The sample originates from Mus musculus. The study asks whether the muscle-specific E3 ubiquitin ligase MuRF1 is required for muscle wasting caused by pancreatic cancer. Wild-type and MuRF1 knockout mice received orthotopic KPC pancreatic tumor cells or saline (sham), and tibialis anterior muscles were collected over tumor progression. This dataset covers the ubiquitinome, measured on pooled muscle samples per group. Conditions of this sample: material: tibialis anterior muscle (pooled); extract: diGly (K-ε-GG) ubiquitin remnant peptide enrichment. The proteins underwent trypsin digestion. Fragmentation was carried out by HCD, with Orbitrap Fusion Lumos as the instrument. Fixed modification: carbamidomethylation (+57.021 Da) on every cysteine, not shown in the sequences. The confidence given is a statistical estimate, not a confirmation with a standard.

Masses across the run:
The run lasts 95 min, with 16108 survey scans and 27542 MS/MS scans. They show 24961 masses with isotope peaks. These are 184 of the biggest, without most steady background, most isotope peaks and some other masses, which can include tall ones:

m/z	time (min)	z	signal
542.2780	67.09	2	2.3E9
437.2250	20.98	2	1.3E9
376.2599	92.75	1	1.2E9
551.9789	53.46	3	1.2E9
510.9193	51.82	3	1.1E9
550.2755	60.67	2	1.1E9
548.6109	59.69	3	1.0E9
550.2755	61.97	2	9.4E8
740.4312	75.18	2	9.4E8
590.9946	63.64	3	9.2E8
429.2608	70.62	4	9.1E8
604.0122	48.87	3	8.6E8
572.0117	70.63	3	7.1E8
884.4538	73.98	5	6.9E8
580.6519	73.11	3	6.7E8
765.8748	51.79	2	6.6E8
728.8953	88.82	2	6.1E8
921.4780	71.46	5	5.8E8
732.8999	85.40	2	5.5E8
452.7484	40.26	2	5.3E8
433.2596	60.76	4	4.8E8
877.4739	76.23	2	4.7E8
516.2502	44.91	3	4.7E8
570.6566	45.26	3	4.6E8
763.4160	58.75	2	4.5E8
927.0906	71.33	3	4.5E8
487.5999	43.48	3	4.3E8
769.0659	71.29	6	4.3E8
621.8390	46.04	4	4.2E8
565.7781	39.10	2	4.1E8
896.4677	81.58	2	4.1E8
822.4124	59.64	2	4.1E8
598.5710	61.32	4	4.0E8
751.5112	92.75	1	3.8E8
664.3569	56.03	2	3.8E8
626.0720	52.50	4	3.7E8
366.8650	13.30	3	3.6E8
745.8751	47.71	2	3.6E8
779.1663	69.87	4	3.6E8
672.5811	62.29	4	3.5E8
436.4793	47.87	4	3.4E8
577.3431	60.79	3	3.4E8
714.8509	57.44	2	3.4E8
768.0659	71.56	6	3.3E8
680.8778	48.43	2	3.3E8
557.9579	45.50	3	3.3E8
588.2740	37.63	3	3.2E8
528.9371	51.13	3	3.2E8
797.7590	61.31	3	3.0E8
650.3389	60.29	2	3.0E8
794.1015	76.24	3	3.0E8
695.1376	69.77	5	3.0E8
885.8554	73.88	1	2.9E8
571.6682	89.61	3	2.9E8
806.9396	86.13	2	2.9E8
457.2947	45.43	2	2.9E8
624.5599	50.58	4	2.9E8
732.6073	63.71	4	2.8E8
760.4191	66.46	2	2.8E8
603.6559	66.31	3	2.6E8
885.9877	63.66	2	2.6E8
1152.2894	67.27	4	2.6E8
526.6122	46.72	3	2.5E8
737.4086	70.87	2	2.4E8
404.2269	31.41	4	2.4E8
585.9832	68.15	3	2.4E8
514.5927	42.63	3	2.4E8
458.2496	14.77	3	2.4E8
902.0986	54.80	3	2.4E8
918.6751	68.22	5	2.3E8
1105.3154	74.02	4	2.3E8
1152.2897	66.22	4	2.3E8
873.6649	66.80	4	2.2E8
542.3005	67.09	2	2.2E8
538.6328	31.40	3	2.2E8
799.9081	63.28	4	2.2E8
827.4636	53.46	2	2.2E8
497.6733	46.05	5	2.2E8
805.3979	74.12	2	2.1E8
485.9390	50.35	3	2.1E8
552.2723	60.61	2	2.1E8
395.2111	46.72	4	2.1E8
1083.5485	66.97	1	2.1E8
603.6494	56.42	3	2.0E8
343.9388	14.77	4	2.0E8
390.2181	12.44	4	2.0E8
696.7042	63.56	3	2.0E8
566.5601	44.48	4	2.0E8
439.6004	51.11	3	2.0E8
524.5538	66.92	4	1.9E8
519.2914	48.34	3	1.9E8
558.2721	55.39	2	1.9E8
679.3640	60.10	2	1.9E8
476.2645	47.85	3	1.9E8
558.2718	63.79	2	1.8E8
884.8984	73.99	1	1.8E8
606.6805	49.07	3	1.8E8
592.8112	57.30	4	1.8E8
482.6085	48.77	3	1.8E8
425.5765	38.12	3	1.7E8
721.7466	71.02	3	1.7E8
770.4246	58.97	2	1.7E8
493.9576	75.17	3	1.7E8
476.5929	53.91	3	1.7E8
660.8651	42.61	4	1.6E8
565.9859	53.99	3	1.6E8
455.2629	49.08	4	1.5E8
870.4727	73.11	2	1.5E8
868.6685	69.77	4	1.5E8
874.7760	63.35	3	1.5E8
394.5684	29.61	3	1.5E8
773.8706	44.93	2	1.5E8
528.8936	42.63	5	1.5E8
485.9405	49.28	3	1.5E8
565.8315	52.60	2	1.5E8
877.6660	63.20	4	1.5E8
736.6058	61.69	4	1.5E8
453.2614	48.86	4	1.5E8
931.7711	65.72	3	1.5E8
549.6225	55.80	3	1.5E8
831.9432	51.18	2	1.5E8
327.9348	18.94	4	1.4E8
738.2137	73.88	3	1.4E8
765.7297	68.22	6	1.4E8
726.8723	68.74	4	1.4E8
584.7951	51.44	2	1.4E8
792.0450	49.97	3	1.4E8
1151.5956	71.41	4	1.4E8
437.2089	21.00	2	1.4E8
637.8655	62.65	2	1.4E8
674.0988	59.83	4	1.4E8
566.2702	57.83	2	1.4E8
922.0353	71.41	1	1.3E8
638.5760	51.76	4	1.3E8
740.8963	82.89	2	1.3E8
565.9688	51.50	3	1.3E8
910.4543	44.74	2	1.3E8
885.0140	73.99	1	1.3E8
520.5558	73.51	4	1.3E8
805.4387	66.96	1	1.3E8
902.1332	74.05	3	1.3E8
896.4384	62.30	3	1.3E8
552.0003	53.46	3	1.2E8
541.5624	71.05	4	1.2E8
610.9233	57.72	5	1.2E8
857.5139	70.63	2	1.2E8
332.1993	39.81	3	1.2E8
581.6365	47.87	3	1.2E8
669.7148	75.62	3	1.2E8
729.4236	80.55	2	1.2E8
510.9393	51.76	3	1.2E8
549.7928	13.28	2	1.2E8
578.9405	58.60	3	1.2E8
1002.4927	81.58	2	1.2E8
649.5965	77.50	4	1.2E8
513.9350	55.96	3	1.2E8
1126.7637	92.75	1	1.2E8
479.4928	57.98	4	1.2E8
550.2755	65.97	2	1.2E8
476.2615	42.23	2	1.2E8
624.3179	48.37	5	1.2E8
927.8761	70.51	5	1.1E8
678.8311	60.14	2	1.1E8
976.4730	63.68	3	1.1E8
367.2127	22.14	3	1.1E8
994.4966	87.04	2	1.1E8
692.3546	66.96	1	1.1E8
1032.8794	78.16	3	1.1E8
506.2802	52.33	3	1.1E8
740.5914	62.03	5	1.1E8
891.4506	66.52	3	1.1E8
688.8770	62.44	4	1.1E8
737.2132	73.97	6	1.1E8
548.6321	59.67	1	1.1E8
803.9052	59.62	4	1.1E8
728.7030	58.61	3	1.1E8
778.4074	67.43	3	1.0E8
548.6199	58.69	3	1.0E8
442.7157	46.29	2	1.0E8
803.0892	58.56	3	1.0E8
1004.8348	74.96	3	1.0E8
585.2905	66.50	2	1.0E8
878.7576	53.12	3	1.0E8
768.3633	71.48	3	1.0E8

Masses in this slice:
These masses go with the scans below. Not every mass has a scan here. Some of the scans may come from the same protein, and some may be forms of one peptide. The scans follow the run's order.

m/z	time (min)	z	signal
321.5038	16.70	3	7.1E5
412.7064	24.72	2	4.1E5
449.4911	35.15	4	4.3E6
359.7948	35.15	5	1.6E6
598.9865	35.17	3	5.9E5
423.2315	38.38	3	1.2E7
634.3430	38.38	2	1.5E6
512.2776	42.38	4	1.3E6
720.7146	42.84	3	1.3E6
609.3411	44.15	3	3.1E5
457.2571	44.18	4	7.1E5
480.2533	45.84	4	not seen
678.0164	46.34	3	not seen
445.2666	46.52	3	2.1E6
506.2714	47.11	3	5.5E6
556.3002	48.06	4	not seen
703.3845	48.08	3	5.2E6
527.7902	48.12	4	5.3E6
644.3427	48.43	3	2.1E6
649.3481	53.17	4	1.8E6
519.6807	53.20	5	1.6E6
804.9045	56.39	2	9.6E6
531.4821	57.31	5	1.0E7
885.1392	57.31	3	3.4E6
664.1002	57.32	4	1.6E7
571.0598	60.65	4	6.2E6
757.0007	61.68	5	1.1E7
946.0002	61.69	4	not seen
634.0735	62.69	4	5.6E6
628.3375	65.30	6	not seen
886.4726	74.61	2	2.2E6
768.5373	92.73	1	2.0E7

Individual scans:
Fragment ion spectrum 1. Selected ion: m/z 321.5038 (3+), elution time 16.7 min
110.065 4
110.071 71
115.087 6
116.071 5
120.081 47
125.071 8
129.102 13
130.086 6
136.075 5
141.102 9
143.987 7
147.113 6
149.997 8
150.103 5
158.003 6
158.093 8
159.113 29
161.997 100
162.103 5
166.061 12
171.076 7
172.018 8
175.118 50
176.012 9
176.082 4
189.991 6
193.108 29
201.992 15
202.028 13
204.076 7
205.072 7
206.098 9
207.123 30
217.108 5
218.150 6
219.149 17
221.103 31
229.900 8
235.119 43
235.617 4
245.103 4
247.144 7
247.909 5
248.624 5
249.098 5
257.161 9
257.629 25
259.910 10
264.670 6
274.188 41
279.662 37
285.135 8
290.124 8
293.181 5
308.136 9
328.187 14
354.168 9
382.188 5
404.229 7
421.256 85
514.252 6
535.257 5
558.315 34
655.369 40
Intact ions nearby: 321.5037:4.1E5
Peak labels: 110.071 is imm. H | 120.081 is imm. F | 158.093 is y1-NH3 | 171.076 is b2 | 175.118 is y1 | 193.108 is internal T(-h2o)H-CO | 207.123 is internal HP-CO | 219.149 is internal FV-CO | 221.103 is internal T(-h2o)H | 235.119 is internal HP | 247.144 is internal FV | 257.161 is y2-NH3 | 274.188 is y2 | 279.662 is y4++ | 285.135 is internal HF | 290.124 is b3-H2O | 308.136 is b3 | 328.187 is y5++ | 382.188 is internal PHF | 404.229 is y3-NH3 | 421.256 is y3 | 558.315 is y4 | 655.369 is y5
Peptide: ST(-h2o)HPHFVR, probability 0.50; S(-h2o)THPHFVR, probability 0.40
The peaks do not settle the modification site.

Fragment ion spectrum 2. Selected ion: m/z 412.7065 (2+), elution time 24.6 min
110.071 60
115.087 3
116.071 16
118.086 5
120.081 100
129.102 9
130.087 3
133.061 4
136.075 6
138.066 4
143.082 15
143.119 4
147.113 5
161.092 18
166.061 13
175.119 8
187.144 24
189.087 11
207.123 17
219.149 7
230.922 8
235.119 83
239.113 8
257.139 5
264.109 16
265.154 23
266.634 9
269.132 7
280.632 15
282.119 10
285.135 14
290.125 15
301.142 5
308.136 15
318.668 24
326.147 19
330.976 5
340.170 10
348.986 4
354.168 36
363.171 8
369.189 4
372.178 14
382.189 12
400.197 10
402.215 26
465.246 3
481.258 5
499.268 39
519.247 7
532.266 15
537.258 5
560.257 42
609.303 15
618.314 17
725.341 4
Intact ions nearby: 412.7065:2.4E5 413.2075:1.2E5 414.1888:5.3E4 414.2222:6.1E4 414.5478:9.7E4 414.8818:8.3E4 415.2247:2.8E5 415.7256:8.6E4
Peak labels: 110.071 is imm. H | 118.086 is y1 | 120.081 is imm. F | 161.092 is a2 | 189.087 is b2 | 207.123 is internal HP-CO | 235.119 is internal HP | 239.113 is internal TH | 257.139 is internal HF-CO | 265.154 is y2 | 280.632 is b5++ | 285.135 is internal HF | 308.136 is b3-H2O | 318.668 is y5++ | 326.147 is b3 | 354.168 is b6++ | 369.189 is y6++ | 372.178 is internal HPH | 382.189 is internal PHF | 402.215 is y3 | 481.258 is y4-H2O | 499.268 is y4 | 519.247 is internal HPHF | 532.266 is a5 | 560.257 is b5
Peptide: STHPHFV, probability 0.99

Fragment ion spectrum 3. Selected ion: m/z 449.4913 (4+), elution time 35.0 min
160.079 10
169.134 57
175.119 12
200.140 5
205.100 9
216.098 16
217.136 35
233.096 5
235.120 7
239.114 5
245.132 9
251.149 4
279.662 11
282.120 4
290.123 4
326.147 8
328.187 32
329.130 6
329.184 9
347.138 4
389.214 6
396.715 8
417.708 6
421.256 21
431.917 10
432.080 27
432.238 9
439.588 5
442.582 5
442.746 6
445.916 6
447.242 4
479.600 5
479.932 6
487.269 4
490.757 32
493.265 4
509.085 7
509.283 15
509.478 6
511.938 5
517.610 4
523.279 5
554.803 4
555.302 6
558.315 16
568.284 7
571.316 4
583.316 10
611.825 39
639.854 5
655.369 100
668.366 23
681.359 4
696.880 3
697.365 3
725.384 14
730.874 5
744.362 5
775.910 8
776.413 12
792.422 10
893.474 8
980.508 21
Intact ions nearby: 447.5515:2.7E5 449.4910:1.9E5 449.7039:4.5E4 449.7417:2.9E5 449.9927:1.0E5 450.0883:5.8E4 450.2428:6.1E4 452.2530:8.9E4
Peak labels: 175.119 is y1 | 205.100 is internal MT-CO | 216.098 is internal TN | 217.136 is a2 | 233.096 is internal MT | 235.120 is internal HP | 239.114 is internal TH | 245.132 is b2 | 279.662 is y4++ | 326.147 is internal STH | 328.187 is y5++ | 329.130 is internal MTN-H2O | 329.184 is internal TNL | 347.138 is internal MTN | 396.715 is y6++ | 421.256 is y3 | 445.916 is y10+++ | 447.242 is y7++ | 490.757 is y8++ | 493.265 is b8-H2O++ | 517.610 is y12+++ | 555.302 is b5-H2O | 558.315 is y4 | 568.284 is internal K(gg)STH | 571.316 is internal TNLK(gg) | 611.825 is y9++ | 655.369 is y5 | 668.366 is y10++ | 725.384 is y11++ | 775.910 is y12++ | 776.413 is y12++ iso1 | 792.422 is y6 | 893.474 is y7 | 980.508 is y8
Peptide: LMTNLK(gg)STHPHFVR, probability 0.99

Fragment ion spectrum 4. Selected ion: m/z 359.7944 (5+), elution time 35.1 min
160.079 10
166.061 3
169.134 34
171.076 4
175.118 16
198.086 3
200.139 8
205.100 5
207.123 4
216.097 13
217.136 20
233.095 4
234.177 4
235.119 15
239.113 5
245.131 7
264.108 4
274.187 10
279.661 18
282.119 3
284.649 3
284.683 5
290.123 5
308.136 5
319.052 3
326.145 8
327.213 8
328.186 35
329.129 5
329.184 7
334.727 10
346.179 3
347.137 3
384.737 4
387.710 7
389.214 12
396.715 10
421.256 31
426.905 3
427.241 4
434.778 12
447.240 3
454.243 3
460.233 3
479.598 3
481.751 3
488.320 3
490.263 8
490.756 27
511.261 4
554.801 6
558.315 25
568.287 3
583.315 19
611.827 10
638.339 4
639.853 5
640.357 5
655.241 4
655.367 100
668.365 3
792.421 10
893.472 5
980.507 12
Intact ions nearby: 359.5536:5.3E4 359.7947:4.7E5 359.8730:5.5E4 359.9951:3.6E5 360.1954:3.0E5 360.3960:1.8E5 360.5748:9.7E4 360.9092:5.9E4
The same neutral mass as scan 3, at another charge and at about the same time. Shared peaks include scan 3's y6, y6++, y7, y7++, y8, y8++, y9++ and y10++.
Peak labels: 175.118 is y1 | 198.086 is internal TN-H2O | 205.100 is internal MT-CO | 207.123 is internal HP-CO | 216.097 is internal TN | 217.136 is a2 | 233.095 is internal MT | 235.119 is internal HP | 239.113 is internal TH | 245.131 is b2 | 274.187 is y2 | 279.661 is y4++ | 308.136 is internal STH-H2O | 326.145 is internal STH | 328.186 is y5++ | 329.129 is internal MTN-H2O | 329.184 is internal TNL | 346.179 is b3 | 347.137 is internal MTN | 396.715 is y6++ | 421.256 is y3 | 447.240 is y7++ | 481.751 is y8-H2O++ | 490.756 is y8++ | 558.315 is y4 | 611.827 is y9++ | 638.339 is y5-NH3 | 655.367 is y5 | 668.365 is y10++ | 792.421 is y6 | 893.472 is y7 | 980.507 is y8
Peptide: LMTNLK(gg)STHPHFVR, probability 0.99

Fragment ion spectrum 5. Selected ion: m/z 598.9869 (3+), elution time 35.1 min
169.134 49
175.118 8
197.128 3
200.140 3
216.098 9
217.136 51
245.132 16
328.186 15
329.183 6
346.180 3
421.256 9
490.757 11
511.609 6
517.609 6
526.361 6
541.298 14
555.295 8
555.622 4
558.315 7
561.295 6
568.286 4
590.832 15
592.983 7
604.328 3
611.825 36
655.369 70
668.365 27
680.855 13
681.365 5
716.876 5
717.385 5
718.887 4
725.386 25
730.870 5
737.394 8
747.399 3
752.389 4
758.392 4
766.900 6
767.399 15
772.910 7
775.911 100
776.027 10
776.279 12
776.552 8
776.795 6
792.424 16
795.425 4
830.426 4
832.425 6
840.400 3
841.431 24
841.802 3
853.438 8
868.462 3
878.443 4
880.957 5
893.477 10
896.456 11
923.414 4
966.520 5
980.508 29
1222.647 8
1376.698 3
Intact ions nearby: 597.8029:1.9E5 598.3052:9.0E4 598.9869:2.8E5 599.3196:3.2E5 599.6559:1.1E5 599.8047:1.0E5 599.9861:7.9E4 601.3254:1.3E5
The same neutral mass as scan 3, in a different charge state and at about the same time. Shared peaks include scan 3's y7, y8, y8++, y9++, y10++, y11++, y12++ and y12+++.
Peak labels: 175.118 is y1 | 216.098 is internal TN | 217.136 is a2 | 245.132 is b2 | 328.186 is y5++ | 329.183 is internal TNL | 346.180 is b3 | 421.256 is y3 | 490.757 is y8++ | 517.609 is y12+++ | 555.295 is b5-H2O | 558.315 is y4 | 561.295 is y13+++ | 568.286 is internal K(gg)STH | 592.983 is prec-H2O+++ | 611.825 is y9++ | 655.369 is y5 | 668.365 is y10++ | 716.876 is y11-NH3++ | 725.386 is y11++ | 752.389 is b12-H2O++ | 766.900 is y12-H2O++ | 767.399 is y12-NH3++ | 775.911 is y12++ | 792.424 is y6 | 832.425 is y13-H2O++ | 841.431 is y13++ | 893.477 is y7 | 980.508 is y8 | 1222.647 is y9
Peptide: LMTNLK(gg)STHPHFVR, probability 0.99

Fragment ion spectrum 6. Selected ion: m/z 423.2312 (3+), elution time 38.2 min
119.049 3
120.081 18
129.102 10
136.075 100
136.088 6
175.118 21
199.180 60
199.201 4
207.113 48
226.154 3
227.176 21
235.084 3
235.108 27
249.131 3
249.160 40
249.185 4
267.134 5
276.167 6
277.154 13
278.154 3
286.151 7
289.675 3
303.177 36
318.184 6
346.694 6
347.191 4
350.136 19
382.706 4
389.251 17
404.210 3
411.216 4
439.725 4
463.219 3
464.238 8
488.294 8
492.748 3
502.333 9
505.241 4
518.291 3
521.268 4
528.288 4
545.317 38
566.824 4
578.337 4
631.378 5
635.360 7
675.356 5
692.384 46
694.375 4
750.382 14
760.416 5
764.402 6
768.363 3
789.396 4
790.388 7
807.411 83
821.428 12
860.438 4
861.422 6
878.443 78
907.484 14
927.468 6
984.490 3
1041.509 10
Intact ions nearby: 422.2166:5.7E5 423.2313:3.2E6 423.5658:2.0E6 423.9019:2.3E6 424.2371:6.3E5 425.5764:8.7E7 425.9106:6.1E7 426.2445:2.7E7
Peak labels: 120.081 is imm. F | 136.075 is imm. Y | 175.118 is y1 | 199.180 is a2 | 207.113 is internal YA-CO | 227.176 is b2 | 235.108 is internal YA | 249.160 is internal LY-CO | 277.154 is internal LY | 286.151 is y2-NH3 | 303.177 is y2 | 346.694 is y4++ | 350.136 is internal YAD | 404.210 is y5++ | 439.725 is y6++ | 463.219 is internal LYAD | 505.241 is internal DFK(gg) | 521.268 is y7++ | 528.288 is y3-NH3 | 545.317 is y3 | 675.356 is y4-NH3 | 692.384 is y4 | 789.396 is y5-H2O | 790.388 is y5-NH3 | 807.411 is y5 | 860.438 is y6-H2O | 861.422 is y6-NH3 | 878.443 is y6 | 1041.509 is y7
Peptide: ILYADFK(gg)QR, probability 0.99
Likely interfering peptide: HPKFEEILTR/3 at m/z 423.90, with 276.167 is y2 | 389.251 is y3 | 502.333 is y4 | 631.378 is y5 | 760.416 is y6 | 768.363 is b6 | 907.484 is y7

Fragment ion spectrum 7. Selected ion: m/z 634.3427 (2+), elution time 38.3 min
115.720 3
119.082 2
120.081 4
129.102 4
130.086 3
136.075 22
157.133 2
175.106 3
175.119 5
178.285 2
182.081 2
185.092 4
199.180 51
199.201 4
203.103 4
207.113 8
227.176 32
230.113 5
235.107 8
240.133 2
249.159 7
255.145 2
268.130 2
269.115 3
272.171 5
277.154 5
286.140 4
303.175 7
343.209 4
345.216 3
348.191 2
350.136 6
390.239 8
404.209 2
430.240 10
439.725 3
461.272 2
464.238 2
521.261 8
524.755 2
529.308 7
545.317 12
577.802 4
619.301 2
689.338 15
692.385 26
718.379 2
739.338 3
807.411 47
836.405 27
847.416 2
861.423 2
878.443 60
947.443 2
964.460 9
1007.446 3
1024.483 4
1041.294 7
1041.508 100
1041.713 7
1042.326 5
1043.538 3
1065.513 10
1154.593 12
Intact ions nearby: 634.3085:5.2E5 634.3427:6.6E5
Same neutral mass as scan 6, in a different charge state and at about the same time. Shared peaks include scan 6's y3, y4, y5, y5++, y6, y6++, y7 and y7++.
Peak labels: 120.081 is imm. F | 136.075 is imm. Y | 175.119 is y1 | 199.180 is a2 | 207.113 is internal YA-CO | 227.176 is b2 | 235.107 is internal YA | 249.159 is internal LY-CO | 277.154 is internal LY | 303.175 is y2 | 348.191 is internal LYA | 350.136 is internal YAD | 390.239 is b3 | 404.209 is y5++ | 439.725 is y6++ | 461.272 is b4 | 521.261 is y7++ | 545.317 is y3 | 577.802 is y8++ | 692.385 is y4 | 807.411 is y5 | 861.423 is y6-NH3 | 878.443 is y6 | 1024.483 is y7-NH3 | 1041.508 is y7 | 1154.593 is y8
Peptide: ILYADFK(gg)QR, probability 0.99

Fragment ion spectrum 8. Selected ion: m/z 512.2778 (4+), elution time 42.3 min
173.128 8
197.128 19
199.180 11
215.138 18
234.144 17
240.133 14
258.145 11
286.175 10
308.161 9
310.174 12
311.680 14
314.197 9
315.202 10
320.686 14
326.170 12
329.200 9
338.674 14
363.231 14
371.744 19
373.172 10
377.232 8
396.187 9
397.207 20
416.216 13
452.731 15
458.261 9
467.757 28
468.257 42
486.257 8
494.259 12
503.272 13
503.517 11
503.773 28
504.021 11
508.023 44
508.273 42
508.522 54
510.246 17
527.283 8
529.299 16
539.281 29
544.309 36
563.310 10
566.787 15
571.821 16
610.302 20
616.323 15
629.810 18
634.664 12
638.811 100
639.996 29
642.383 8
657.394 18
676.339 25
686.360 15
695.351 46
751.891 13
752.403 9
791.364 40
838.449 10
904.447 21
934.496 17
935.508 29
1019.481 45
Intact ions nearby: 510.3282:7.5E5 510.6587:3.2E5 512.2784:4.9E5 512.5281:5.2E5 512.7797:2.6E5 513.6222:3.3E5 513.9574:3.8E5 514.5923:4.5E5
Peak labels: 240.133 is internal EK-H2O | 258.145 is internal EK | 310.174 is y2 | 320.686 is b6-NH3++ | 329.200 is b6++ | 338.674 is y5++ | 373.172 is internal GSID | 377.232 is b7-NH3++ | 396.187 is y6++ | 416.216 is b4 | 452.731 is y7++ | 458.261 is internal SEKL | 503.272 is b14+++ | 508.023 is prec-NH3++++ | 508.273 is prec-NH3++++ iso1 | 508.522 is prec-NH3++++ iso2 | 510.246 is y8++ | 527.283 is b5-NH3 | 539.281 is y4 | 544.309 is b5 | 563.310 is b11-NH3++ | 566.787 is y9++ | 571.821 is b11++ | 610.302 is y10++ | 616.323 is y16+++ | 629.810 is y11-H2O++ | 638.811 is y11++ | 639.996 is y17+++ | 657.394 is b6 | 676.339 is y5 | 686.360 is y12-H2O++ | 695.351 is y12++ | 751.891 is y13++ | 791.364 is y6 | 904.447 is y7 | 1019.481 is y8
Peptide: KASEKLLGSIDIDHTQYK, probability 0.99

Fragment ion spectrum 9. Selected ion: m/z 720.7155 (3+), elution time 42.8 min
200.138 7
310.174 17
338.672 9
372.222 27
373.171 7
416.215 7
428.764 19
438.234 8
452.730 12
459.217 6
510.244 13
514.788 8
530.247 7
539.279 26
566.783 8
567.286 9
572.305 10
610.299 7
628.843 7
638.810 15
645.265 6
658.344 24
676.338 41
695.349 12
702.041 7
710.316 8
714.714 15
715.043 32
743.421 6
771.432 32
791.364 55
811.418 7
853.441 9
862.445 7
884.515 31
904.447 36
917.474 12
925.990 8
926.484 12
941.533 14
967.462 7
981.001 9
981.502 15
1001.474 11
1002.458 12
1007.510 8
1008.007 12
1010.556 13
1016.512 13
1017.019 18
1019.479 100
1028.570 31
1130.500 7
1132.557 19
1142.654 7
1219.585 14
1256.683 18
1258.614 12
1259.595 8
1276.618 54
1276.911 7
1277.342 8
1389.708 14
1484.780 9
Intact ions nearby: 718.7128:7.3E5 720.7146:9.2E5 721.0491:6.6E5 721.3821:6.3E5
Relative to scan 8, the neutral mass is about 114.04 Da heavier. Shared peaks include scan 8's y7, y7++, y8, y8++, y9++, y10++, y11++ and y12++. Moved by the same mass, divided by the ion's charge: scan 8's b5 to 658.344, b6 to 771.432, b11++ to 628.843.
Peak labels: 200.138 is b2 | 310.174 is y2 | 338.672 is y5++ | 373.171 is internal GSID | 416.215 is b4 | 438.234 is y3 | 452.730 is y7++ | 459.217 is internal SEK(gg) | 510.244 is y8++ | 514.788 is b9++ | 539.279 is y4 | 566.783 is y9++ | 567.286 is y9++ iso1 | 610.299 is y10++ | 628.843 is b11++ | 638.810 is y11++ | 658.344 is b5 | 676.338 is y5 | 695.349 is y12++ | 714.714 is prec-H2O+++ | 715.043 is prec-NH3+++ | 771.432 is b6 | 791.364 is y6 | 811.418 is b14++ | 853.441 is b15-NH3++ | 884.515 is b7 | 904.447 is y7 | 917.474 is b16-NH3++ | 925.990 is b16++ | 926.484 is b16++ iso1 | 941.533 is b8 | 981.001 is y16++ | 981.502 is y16++ iso1 | 1001.474 is y8-H2O | 1002.458 is y8-NH3 | 1007.510 is b17++ | 1008.007 is y17-NH3++ | 1010.556 is b9-H2O | 1016.512 is y17++ | 1017.019 is y17++ iso1 | 1019.479 is y8 | 1028.570 is b9 | 1132.557 is y9 | 1219.585 is y10 | 1256.683 is b11 | 1258.614 is y11-H2O | 1259.595 is y11-NH3 | 1276.618 is y11 | 1389.708 is y12 | 1484.780 is b13
Peptide: KASEK(gg)LLGSIDIDHTQYK, probability 0.99

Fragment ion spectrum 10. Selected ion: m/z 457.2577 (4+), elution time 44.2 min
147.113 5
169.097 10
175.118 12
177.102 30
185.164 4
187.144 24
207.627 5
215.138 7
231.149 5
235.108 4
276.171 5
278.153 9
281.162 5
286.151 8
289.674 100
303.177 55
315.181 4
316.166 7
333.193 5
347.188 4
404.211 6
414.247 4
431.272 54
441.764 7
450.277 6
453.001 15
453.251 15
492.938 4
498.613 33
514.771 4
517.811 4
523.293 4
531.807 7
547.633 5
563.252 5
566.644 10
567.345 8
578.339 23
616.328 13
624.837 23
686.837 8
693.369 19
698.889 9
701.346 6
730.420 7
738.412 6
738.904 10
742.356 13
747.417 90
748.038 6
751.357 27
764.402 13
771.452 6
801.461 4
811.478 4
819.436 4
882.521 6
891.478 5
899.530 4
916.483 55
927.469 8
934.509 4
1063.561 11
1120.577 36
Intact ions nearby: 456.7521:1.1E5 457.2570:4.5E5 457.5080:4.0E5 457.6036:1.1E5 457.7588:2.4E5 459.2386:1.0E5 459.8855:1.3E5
Peak labels: 169.097 is b2-NH3 | 175.118 is y1 | 207.627 is y3-NH3++ | 235.108 is internal YA | 276.171 is internal FK | 281.162 is y4-NH3++ | 286.151 is y2-NH3 | 289.674 is y4++ | 303.177 is y2 | 315.181 is b3-H2O | 316.166 is b3-NH3 | 333.193 is b3 | 347.188 is y5++ | 414.247 is y3-NH3 | 431.272 is y3 | 441.764 is b8-NH3++ | 450.277 is b8++ | 453.001 is prec-NH3++++ | 453.251 is prec-NH3++++ iso1 | 498.613 is y12+++ | 523.293 is b9-NH3++ | 531.807 is b9++ | 547.633 is y13+++ | 566.644 is y14+++ | 578.339 is y4 | 616.328 is b11-NH3++ | 624.837 is b11++ | 693.369 is y5 | 698.889 is y11++ | 730.420 is internal PSRILY | 738.412 is y12-H2O++ | 738.904 is y12-NH3++ | 747.417 is y12++ | 764.402 is y6 | 882.521 is b8-NH3 | 927.469 is y7
Peptide: KGFPSRILYADFKQR, probability 0.99

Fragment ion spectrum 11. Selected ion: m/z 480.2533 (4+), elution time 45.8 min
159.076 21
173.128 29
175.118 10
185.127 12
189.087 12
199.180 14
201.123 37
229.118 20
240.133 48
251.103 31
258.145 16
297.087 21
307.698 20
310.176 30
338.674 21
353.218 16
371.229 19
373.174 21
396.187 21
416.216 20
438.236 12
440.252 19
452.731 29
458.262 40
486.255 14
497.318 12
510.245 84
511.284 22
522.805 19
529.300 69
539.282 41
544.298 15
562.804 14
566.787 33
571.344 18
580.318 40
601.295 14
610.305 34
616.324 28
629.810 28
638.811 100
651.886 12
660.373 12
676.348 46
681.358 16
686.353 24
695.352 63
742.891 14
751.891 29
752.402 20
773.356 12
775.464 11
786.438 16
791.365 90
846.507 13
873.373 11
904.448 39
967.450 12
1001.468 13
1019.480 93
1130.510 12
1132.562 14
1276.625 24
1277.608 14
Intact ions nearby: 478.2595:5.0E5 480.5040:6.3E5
Against scan 8, the neutral mass is about 128.10 Da lighter. Recurring here: scan 8's y8, y8++, y9++, y10++, y11++, y12++, y13++ and y16+++. Shifted by that mass: scan 8's b5 to 416.216 (b4 here), b6 to 529.300 (b5 here).
Peak labels: 159.076 is b2 | 173.128 is internal SI-CO | 201.123 is internal SI | 229.118 is internal ID | 240.133 is internal EK-H2O | 258.145 is internal EK | 310.176 is y2 | 338.674 is y5++ | 353.218 is internal EKL-H2O | 371.229 is internal EKL | 373.174 is internal GSID | 396.187 is y6++ | 416.216 is b4 | 438.236 is y3 | 452.731 is y7++ | 458.262 is internal SEKL | 510.245 is y8++ | 511.284 is b5-H2O | 529.300 is b5 | 539.282 is y4 | 544.298 is y14+++ | 566.787 is y9++ | 601.295 is y10-H2O++ | 610.305 is y10++ | 616.324 is y16+++ | 629.810 is y11-H2O++ | 638.811 is y11++ | 676.348 is y5 | 681.358 is b13-H2O++ | 686.353 is y12-H2O++ | 695.352 is y12++ | 742.891 is y13-H2O++ | 751.891 is y13++ | 773.356 is y6-H2O | 786.438 is b8 | 791.365 is y6 | 904.448 is y7 | 1001.468 is y8-H2O | 1019.480 is y8 | 1132.562 is y9 | 1276.625 is y11
Peptide: ASEKLLGSIDIDHTQYK, probability 0.99

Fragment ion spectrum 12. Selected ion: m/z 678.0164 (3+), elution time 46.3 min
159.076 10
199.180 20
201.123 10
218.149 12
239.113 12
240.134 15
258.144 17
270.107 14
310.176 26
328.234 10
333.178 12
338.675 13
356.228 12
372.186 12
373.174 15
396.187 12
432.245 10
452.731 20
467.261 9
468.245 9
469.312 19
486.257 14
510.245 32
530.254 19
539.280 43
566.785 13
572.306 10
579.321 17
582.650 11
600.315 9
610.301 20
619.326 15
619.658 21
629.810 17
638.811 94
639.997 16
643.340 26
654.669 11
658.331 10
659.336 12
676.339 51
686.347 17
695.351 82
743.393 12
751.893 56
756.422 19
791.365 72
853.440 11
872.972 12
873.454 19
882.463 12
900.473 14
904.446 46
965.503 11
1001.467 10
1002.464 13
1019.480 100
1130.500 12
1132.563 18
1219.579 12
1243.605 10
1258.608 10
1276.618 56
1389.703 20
Against scan 11, the neutral mass is about 114.04 Da heavier. Shared peaks include that scan's y8++, y9, y9++, y10++, y11, y11++, y12++ and y13++. Shifted by that mass: scan 11's b4 to 530.254, b5 to 643.340, b8 to 900.473.
Peak labels: 159.076 is b2 | 201.123 is internal SI | 239.113 is internal HT | 240.134 is internal LGS-H2O | 258.144 is internal LGS | 270.107 is b3-H2O | 310.176 is y2 | 328.234 is internal K(gg)L-CO | 338.675 is y5++ | 356.228 is internal K(gg)L | 372.186 is internal EK(gg) | 373.174 is internal GSID | 396.187 is y6++ | 452.731 is y7++ | 469.312 is internal K(gg)LL | 510.245 is y8++ | 530.254 is b4 | 539.280 is y4 | 566.785 is y9++ | 572.306 is internal SEK(gg)L | 610.301 is y10++ | 629.810 is y11-H2O++ | 638.811 is y11++ | 643.340 is b5 | 658.331 is y5-H2O | 676.339 is y5 | 686.347 is y12-H2O++ | 695.351 is y12++ | 743.393 is y13-NH3++ | 751.893 is y13++ | 756.422 is b6 | 791.365 is y6 | 872.972 is y14++ | 882.463 is b8-H2O | 900.473 is b8 | 904.446 is y7 | 1001.467 is y8-H2O | 1002.464 is y8-NH3 | 1019.480 is y8 | 1132.563 is y9 | 1219.579 is y10 | 1258.608 is y11-H2O | 1276.618 is y11 | 1389.703 is y12
Peptide: ASEK(gg)LLGSIDIDHTQYK, probability 0.99

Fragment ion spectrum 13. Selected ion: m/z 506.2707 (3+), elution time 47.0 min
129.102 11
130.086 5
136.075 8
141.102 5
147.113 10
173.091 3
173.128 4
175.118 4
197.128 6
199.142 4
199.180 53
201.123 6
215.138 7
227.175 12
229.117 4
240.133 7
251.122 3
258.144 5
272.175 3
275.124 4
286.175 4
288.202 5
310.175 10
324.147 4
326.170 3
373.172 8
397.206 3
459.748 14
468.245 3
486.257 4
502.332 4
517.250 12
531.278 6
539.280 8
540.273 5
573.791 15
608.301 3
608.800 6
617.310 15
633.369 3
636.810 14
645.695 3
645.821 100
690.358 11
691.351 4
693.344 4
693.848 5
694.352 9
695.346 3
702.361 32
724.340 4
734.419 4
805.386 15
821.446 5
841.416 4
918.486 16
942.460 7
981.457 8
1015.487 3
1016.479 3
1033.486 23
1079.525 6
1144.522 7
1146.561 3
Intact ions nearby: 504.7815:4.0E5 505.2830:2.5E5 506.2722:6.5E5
Peak labels: no assignments
Peptide: no peptide assigned

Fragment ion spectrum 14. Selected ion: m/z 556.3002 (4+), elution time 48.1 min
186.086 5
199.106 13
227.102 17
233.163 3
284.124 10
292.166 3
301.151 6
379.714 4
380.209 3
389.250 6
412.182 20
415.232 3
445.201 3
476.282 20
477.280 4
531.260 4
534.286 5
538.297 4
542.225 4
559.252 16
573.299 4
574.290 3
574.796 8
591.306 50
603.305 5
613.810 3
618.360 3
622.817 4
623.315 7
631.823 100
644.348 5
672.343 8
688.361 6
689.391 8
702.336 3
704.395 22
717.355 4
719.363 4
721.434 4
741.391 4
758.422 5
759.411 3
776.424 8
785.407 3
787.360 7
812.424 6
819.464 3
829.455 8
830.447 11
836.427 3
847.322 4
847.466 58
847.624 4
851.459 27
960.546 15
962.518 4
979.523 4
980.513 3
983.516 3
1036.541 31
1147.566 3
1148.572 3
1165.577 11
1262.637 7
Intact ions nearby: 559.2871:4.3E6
Peak labels: 186.086 is internal NA | 199.106 is internal PE-CO | 227.102 is internal PE | 284.124 is internal PEG | 292.166 is b2 | 379.714 is b7-H2O++ | 380.209 is b7-NH3++ | 389.250 is y2 | 412.182 is internal PEGQ | 415.232 is b8-H2O++ | 445.201 is internal DSK(gg) | 476.282 is y3 | 559.252 is internal PEGQF | 573.299 is y4-H2O | 574.290 is y4-NH3 | 591.306 is y4 | 618.360 is b5 | 622.817 is y10-H2O++ | 623.315 is y10-NH3++ | 631.823 is y10++ | 644.348 is y17+++ | 688.361 is y11++ | 689.391 is b6 | 704.395 is y5 | 758.422 is b7-H2O | 759.411 is b7-NH3 | 776.424 is b7 | 829.455 is b8-H2O | 830.447 is b8-NH3 | 847.466 is b8 | 851.459 is y6 | 960.546 is b9 | 979.523 is y7 | 1036.541 is y8 | 1147.566 is y9-H2O | 1148.572 is y9-NH3 | 1165.577 is y9 | 1262.637 is y10
Peptide: YKVLNASAIPEGQFIDSK(gg)K, probability 0.99

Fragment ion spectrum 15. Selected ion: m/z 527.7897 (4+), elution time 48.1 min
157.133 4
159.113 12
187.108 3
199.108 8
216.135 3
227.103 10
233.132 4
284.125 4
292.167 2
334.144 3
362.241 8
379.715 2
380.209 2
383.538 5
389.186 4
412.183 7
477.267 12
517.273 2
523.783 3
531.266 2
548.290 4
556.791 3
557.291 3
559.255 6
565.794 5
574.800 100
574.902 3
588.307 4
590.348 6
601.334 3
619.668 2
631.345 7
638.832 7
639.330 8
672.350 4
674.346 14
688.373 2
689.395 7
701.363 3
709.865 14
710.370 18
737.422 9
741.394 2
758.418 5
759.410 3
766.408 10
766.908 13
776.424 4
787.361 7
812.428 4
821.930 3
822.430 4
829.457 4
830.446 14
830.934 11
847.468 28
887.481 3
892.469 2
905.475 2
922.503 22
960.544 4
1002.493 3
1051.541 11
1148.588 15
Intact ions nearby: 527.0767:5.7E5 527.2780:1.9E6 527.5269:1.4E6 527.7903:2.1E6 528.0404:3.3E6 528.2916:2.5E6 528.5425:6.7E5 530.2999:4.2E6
Relative to scan 14, this peptide measures about 114.04 Da lighter. The peaks in common include that scan's b2, b6, b7, b8 and b9. Shifted by that mass: scan 14's y3 to 362.241, y4 to 477.267, y5 to 590.348, y6 to 737.422, y8 to 922.503.
Peak labels: 199.108 is internal PE-CO | 216.135 is internal SK | 227.103 is internal PE | 284.125 is internal PEG | 292.167 is b2 | 362.241 is y3 | 379.715 is b7-H2O++ | 380.209 is b7-NH3++ | 383.538 is y10+++ | 412.183 is internal PEGQ | 477.267 is y4 | 517.273 is y9-H2O++ | 559.255 is internal PEGQF | 565.794 is y10-H2O++ | 574.800 is y10++ | 590.348 is y5 | 601.334 is b5-NH3 | 631.345 is y11++ | 689.395 is b6 | 701.363 is y13-H2O++ | 710.370 is y13++ | 737.422 is y6 | 758.418 is b7-H2O | 759.410 is b7-NH3 | 776.424 is b7 | 829.457 is b8-H2O | 830.446 is b8-NH3 | 847.468 is b8 | 905.475 is y8-NH3 | 922.503 is y8 | 960.544 is b9 | 1051.541 is y9 | 1148.588 is y10
Peptide: YKVLNASAIPEGQFIDSKK, probability 0.99

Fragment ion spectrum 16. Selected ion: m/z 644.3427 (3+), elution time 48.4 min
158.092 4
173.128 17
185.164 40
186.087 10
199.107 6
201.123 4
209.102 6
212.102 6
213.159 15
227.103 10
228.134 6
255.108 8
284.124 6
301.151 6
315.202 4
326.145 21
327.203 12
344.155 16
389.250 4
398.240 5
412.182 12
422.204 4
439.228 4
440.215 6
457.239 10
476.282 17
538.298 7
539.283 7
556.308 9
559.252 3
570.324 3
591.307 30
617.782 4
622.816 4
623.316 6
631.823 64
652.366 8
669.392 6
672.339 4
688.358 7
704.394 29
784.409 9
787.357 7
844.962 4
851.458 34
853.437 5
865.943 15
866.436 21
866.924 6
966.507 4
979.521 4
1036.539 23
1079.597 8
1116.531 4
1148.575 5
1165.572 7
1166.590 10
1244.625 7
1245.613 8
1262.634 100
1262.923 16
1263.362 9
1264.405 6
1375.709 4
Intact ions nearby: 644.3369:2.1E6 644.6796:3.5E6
Relative to scan 14, this peptide measures about 291.17 Da lighter. The peaks in common include scan 14's y5, y6, y7, y8, y9, y10, y10++ and y11++. Shifted by that mass: scan 14's b5 to 327.203 (b3 here), b8 to 556.308 (b6 here), b9 to 669.392 (b7 here).
Peak labels: 158.092 is internal NA-CO | 185.164 is a2 | 186.087 is internal NA | 199.107 is internal PE-CO | 213.159 is b2 | 227.103 is internal PE | 228.134 is internal LN | 284.124 is internal PEG | 327.203 is b3 | 344.155 is internal NASA | 389.250 is y2 | 398.240 is b4 | 412.182 is internal PEGQ | 476.282 is y3 | 538.298 is b6-H2O | 539.283 is b6-NH3 | 556.308 is b6 | 559.252 is internal PEGQF | 591.307 is y4 | 622.816 is y10-H2O++ | 623.316 is y10-NH3++ | 631.823 is y10++ | 652.366 is b7-NH3 | 669.392 is b7 | 672.339 is internal PEGQFI | 688.358 is y11++ | 704.394 is y5 | 851.458 is y6 | 979.521 is y7 | 1036.539 is y8 | 1165.572 is y9 | 1244.625 is y10-H2O | 1245.613 is y10-NH3 | 1262.634 is y10 | 1375.709 is y11
Peptide: VLNASAIPEGQFIDSK(gg)K, probability 0.85

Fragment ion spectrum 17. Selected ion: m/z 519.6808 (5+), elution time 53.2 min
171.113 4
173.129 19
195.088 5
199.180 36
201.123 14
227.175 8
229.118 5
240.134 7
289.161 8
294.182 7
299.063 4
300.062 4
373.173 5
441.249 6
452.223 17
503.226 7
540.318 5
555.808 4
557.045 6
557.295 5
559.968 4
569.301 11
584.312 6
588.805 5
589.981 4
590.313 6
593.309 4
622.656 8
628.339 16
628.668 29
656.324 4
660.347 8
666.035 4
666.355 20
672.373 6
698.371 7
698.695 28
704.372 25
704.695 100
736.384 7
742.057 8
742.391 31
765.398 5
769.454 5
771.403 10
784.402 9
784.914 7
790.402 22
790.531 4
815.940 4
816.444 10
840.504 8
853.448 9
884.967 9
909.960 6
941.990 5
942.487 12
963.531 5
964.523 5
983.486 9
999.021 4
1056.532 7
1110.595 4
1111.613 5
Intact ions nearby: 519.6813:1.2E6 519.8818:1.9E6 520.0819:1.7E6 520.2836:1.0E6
Peak labels: 199.180 is a2 | 227.175 is b2 | 294.182 is y2 | 441.249 is y3 | 540.318 is y4 | 555.808 is y9++ | 588.805 is b11-NH3++ | 589.981 is y14+++ | 590.313 is y14+++ iso1 | 704.372 is y17+++ | 742.057 is y18+++ | 769.454 is y6 | 815.940 is y13++ | 941.990 is y15++ | 963.531 is y8 | 964.523 is b9 | 1110.595 is y9
Peptide: LLGSIDIDHTQYKFGHTKVFFK, probability 0.99

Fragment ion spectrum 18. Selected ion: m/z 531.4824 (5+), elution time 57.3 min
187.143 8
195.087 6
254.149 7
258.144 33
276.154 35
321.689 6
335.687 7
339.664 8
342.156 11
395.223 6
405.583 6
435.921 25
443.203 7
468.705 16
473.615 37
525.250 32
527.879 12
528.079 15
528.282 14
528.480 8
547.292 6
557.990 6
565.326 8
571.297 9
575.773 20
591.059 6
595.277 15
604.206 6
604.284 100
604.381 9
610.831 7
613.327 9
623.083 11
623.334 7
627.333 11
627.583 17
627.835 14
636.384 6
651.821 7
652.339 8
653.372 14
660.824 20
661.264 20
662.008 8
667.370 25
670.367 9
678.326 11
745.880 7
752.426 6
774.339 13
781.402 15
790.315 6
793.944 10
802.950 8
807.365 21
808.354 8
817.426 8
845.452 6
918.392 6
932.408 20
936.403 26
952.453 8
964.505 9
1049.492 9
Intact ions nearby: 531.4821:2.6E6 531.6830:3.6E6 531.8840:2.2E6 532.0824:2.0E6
Peak labels: 195.087 is internal GH | 258.144 is y2-H2O | 276.154 is y2 | 335.687 is b6++ | 339.664 is y5++ | 342.156 is b3 | 443.203 is b4 | 468.705 is y7++ | 525.250 is y8++ | 527.879 is prec-H2O^5 | 528.079 is prec-NH3^5 | 528.282 is prec-NH3^5 iso1 | 528.480 is prec-NH3^5 iso2 | 571.297 is b5 | 575.773 is y9++ | 595.277 is y10-H2O++ | 604.284 is y10++ | 610.831 is b11++ | 651.821 is y11-H2O++ | 660.824 is y11++ | 662.008 is y17+++ | 667.370 is b12++ | 670.367 is b6 | 678.326 is y5 | 745.880 is y13++ | 752.426 is b14++ | 781.402 is y14++ | 793.944 is b15-H2O++ | 802.950 is b15++ | 807.365 is y6 | 817.426 is b7 | 845.452 is y15++ | 918.392 is y7-H2O | 936.403 is y7 | 964.505 is b8 | 1049.492 is y8
Peptide: FGHTKVFFKAGLLGTLEEMRDEK, probability 0.99

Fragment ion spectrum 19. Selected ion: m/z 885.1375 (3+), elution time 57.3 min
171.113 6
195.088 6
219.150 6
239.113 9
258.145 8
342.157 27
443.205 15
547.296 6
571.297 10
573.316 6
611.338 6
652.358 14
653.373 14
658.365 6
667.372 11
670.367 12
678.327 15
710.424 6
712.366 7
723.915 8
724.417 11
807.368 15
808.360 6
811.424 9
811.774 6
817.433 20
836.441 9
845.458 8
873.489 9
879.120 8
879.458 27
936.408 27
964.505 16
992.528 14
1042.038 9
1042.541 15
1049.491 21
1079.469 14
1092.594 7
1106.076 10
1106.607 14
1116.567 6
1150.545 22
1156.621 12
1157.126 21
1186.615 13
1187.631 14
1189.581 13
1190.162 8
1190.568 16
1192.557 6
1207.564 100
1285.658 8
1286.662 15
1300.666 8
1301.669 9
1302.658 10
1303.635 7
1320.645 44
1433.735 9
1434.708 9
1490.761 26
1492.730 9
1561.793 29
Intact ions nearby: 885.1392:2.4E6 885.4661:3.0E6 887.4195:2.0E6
The same neutral mass as scan 18, in a different charge state and at about the same time. The peaks in common include scan 18's b7, b8, b12++, y5, y6, y7, y8 and y15++.
Peak labels: 171.113 is internal GL | 195.088 is internal GH | 239.113 is internal HT | 258.145 is y2-H2O | 342.157 is b3 | 443.205 is b4 | 571.297 is b5 | 573.316 is b10-H2O++ | 652.358 is b6-H2O | 658.365 is b12-H2O++ | 667.372 is b12++ | 670.367 is b6 | 678.327 is y5 | 723.915 is b13++ | 724.417 is b13++ iso1 | 807.368 is y6 | 817.433 is b7 | 836.441 is y15-H2O++ | 845.458 is y15++ | 879.120 is prec-H2O+++ | 879.458 is prec-NH3+++ | 936.408 is y7 | 964.505 is b8 | 992.528 is y17++ | 1042.038 is y18++ | 1042.541 is y18++ iso1 | 1049.491 is y8 | 1092.594 is b9 | 1150.545 is y9 | 1156.621 is y20++ | 1157.126 is y20++ iso1 | 1207.564 is y10 | 1302.658 is y11-H2O | 1303.635 is y11-NH3 | 1320.645 is y11 | 1433.735 is y12 | 1490.761 is y13 | 1561.793 is y14
Peptide: FGHTKVFFKAGLLGTLEEMRDEK, probability 0.90

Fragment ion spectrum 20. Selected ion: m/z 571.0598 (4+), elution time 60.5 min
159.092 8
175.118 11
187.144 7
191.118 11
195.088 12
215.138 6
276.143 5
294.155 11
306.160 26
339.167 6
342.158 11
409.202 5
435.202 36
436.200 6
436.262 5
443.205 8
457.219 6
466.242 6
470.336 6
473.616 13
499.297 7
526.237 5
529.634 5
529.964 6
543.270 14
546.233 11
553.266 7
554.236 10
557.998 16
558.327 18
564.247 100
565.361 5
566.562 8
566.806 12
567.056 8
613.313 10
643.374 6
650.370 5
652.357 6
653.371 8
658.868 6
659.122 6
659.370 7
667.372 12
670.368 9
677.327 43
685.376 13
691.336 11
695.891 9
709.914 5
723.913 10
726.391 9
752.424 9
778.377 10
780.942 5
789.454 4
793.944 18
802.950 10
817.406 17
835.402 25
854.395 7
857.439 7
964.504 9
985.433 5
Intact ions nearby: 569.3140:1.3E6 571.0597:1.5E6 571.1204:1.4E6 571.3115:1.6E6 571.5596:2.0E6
Against scan 18, the neutral mass is about 372.17 Da lighter. The peaks in common include scan 18's b3, b4, b6, b8, b12++, b14++ and b15++. Moved by the same mass, divided by the ion's charge: that scan's y5 to 306.160 (y2 here), y6 to 435.202 (y3 here), y7 to 564.247 (y4 here), y8 to 677.327 (y5 here), y8++ to 339.167 (y5++ here).
Peak labels: 175.118 is y1 | 187.144 is internal TL-CO | 195.088 is internal GH | 215.138 is internal TL | 306.160 is y2 | 339.167 is y5++ | 342.158 is b3 | 409.202 is y7-H2O++ | 435.202 is y3 | 443.205 is b4 | 546.233 is y4-H2O | 564.247 is y4 | 566.562 is prec-H2O++++ | 566.806 is prec-NH3++++ | 567.056 is prec-NH3++++ iso1 | 650.370 is y12-H2O++ | 652.357 is b6-H2O | 658.868 is b12-NH3++ | 659.370 is y12++ | 667.372 is b12++ | 670.368 is b6 | 677.327 is y5 | 723.913 is b13++ | 752.424 is b14++ | 778.377 is y6 | 793.944 is b15-H2O++ | 802.950 is b15++ | 835.402 is y7 | 964.504 is b8
Peptide: FGHTKVFFKAGLLGTLEEMR, probability 0.99

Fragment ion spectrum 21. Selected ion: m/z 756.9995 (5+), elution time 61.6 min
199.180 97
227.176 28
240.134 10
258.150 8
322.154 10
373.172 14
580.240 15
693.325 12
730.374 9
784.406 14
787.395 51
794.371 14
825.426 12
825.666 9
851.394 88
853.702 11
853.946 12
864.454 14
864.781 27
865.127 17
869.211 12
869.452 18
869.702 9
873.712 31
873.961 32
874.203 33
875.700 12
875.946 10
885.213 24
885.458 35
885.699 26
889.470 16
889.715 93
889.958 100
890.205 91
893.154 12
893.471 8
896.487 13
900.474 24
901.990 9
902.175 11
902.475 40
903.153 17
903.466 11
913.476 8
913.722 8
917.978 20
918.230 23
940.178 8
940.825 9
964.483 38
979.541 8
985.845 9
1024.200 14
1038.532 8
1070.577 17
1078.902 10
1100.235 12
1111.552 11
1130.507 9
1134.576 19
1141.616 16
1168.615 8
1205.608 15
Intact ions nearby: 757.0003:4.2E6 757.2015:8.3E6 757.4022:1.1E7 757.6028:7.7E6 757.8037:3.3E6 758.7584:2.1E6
Peak labels: 199.180 is a2 | 227.176 is b2 | 322.154 is y2 | 373.172 is internal GSID | 580.240 is y4 | 693.325 is y5 | 730.374 is y6-CH4SO | 787.395 is y7-CH4SO | 794.371 is y6 | 851.394 is y7 | 900.474 is y8-CH4SO | 913.476 is b16++ | 964.483 is y8 | 1134.576 is y10 | 1141.616 is y11-CH4SO | 1205.608 is y11
Peptide: LLGSIDIDHTQYKFGHTKVFFKAGLLGTLEEM(ox)R, probability 0.90

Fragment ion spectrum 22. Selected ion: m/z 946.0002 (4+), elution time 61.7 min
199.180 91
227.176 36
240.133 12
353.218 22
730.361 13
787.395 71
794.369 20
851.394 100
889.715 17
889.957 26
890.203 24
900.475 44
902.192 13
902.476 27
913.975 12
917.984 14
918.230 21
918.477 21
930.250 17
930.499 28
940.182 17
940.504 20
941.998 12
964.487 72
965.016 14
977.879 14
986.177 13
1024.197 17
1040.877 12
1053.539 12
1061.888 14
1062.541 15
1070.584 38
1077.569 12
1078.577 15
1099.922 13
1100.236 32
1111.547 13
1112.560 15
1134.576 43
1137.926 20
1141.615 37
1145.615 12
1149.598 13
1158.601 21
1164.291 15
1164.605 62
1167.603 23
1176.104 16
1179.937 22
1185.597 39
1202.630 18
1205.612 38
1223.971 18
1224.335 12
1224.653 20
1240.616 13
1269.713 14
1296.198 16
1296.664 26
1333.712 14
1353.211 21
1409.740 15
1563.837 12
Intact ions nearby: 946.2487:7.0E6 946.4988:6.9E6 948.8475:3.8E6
Same neutral mass as scan 21, at another charge and at about the same time. The peaks in common include scan 21's b2, y6, y7, y8, y10 and y11.
Peak labels: 199.180 is a2 | 227.176 is b2 | 353.218 is b4-H2O | 787.395 is y7-CH4SO | 794.369 is y6 | 851.394 is y7 | 900.475 is y8-CH4SO | 964.487 is y8 | 1070.584 is y10-CH4SO | 1077.569 is y9 | 1078.577 is y9 iso1 | 1134.576 is y10 | 1141.615 is y11-CH4SO | 1185.597 is y31+++ | 1205.612 is y11 | 1224.653 is b21++ | 1269.713 is y12-CH4SO | 1333.712 is y12
Peptide: LLGSIDIDHTQYKFGHTKVFFKAGLLGTLEEM(ox)R, probability 0.90

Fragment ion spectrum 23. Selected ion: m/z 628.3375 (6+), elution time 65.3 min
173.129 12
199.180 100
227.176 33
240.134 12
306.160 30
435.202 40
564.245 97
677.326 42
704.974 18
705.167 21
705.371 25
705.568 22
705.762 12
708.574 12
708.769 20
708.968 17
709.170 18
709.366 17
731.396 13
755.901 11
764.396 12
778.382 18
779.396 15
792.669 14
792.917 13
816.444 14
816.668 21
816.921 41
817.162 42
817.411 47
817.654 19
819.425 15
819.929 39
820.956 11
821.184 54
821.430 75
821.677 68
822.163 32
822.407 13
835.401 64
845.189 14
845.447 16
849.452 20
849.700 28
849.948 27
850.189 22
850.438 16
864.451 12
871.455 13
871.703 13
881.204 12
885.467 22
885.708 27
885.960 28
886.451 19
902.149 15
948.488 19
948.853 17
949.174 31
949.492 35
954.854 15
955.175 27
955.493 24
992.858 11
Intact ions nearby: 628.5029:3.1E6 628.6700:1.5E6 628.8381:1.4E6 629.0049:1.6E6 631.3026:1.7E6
Against scan 21, this peptide measures about 15.98 Da lighter. Shared peaks include scan 21's b2. Moved by the same mass: that scan's y6 to 778.382, y7 to 835.401, y8 to 948.488.
Peak labels: 199.180 is a2 | 227.176 is b2 | 306.160 is y2 | 435.202 is y3 | 564.245 is y4 | 677.326 is y5 | 778.382 is y6 | 835.401 is y7 | 902.149 is b24+++ | 948.488 is y8
Peptide: LLGSIDIDHTQYKFGHTKVFFKAGLLGTLEEMR, probability 0.90

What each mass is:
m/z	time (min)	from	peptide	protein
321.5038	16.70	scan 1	ST(-h2o)HPHFVR (site uncertain)	Myh4 (or a close relative)
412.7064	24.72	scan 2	STHPHFV	Myh4 (or a close relative)
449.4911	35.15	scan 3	LMTNLK(gg)STHPHFVR	Myh4
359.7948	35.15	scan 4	LMTNLK(gg)STHPHFVR	Myh4
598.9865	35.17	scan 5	LMTNLK(gg)STHPHFVR	Myh4
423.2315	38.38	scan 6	ILYADFK(gg)QR	Myh4 (or a close relative)
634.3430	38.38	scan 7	ILYADFK(gg)QR	Myh4 (or a close relative)
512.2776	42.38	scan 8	KASEKLLGSIDIDHTQYK	Myh4 (or a close relative)
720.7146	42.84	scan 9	KASEK(gg)LLGSIDIDHTQYK	Myh4 (or a close relative)
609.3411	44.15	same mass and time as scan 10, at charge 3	KGFPSRILYADFKQR	Myh4 (or a close relative)
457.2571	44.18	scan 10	KGFPSRILYADFKQR	Myh4 (or a close relative)
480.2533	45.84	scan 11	ASEKLLGSIDIDHTQYK	Myh4 (or a close relative)
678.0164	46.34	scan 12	ASEK(gg)LLGSIDIDHTQYK	Myh4 (or a close relative)
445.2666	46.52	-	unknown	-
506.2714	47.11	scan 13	unknown	-
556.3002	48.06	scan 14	YKVLNASAIPEGQFIDSK(gg)K	Myh4 (or a close relative)
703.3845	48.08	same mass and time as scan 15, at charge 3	YKVLNASAIPEGQFIDSKK	Myh4 (or a close relative)
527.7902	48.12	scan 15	YKVLNASAIPEGQFIDSKK	Myh4 (or a close relative)
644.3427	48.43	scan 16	VLNASAIPEGQFIDSK(gg)K	Myh4 (or a close relative)
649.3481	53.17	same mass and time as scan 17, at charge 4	LLGSIDIDHTQYKFGHTKVFFK	Myh4 (or a close relative)
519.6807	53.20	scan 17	LLGSIDIDHTQYKFGHTKVFFK	Myh4 (or a close relative)
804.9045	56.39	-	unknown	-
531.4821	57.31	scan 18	FGHTKVFFKAGLLGTLEEMRDEK	Myh4
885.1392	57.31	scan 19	FGHTKVFFKAGLLGTLEEMRDEK	Myh4
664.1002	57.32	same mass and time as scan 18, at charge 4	FGHTKVFFKAGLLGTLEEMRDEK	Myh4
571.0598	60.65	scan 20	FGHTKVFFKAGLLGTLEEMR	Myh4 (or a close relative)
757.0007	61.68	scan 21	LLGSIDIDHTQYKFGHTKVFFKAGLLGTLEEM(ox)R	Myh4
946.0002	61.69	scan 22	LLGSIDIDHTQYKFGHTKVFFKAGLLGTLEEM(ox)R	Myh4
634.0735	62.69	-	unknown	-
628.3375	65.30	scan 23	LLGSIDIDHTQYKFGHTKVFFKAGLLGTLEEMR	Myh4
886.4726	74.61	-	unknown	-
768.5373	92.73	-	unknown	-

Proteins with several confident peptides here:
- Scans 1, 2, 3, 4, 5, 6, 7, 8, 9, 10, 11, 12, 14, 15, 16, 17, 18, 19, 20, 21, 22 and 23: 13 peptides of Myosin-4 (Myh4, Q5SX39). These scans cover residues 662-675 and 711-784 of its 1939 residues. 10 of the peptides could also come from a close relative.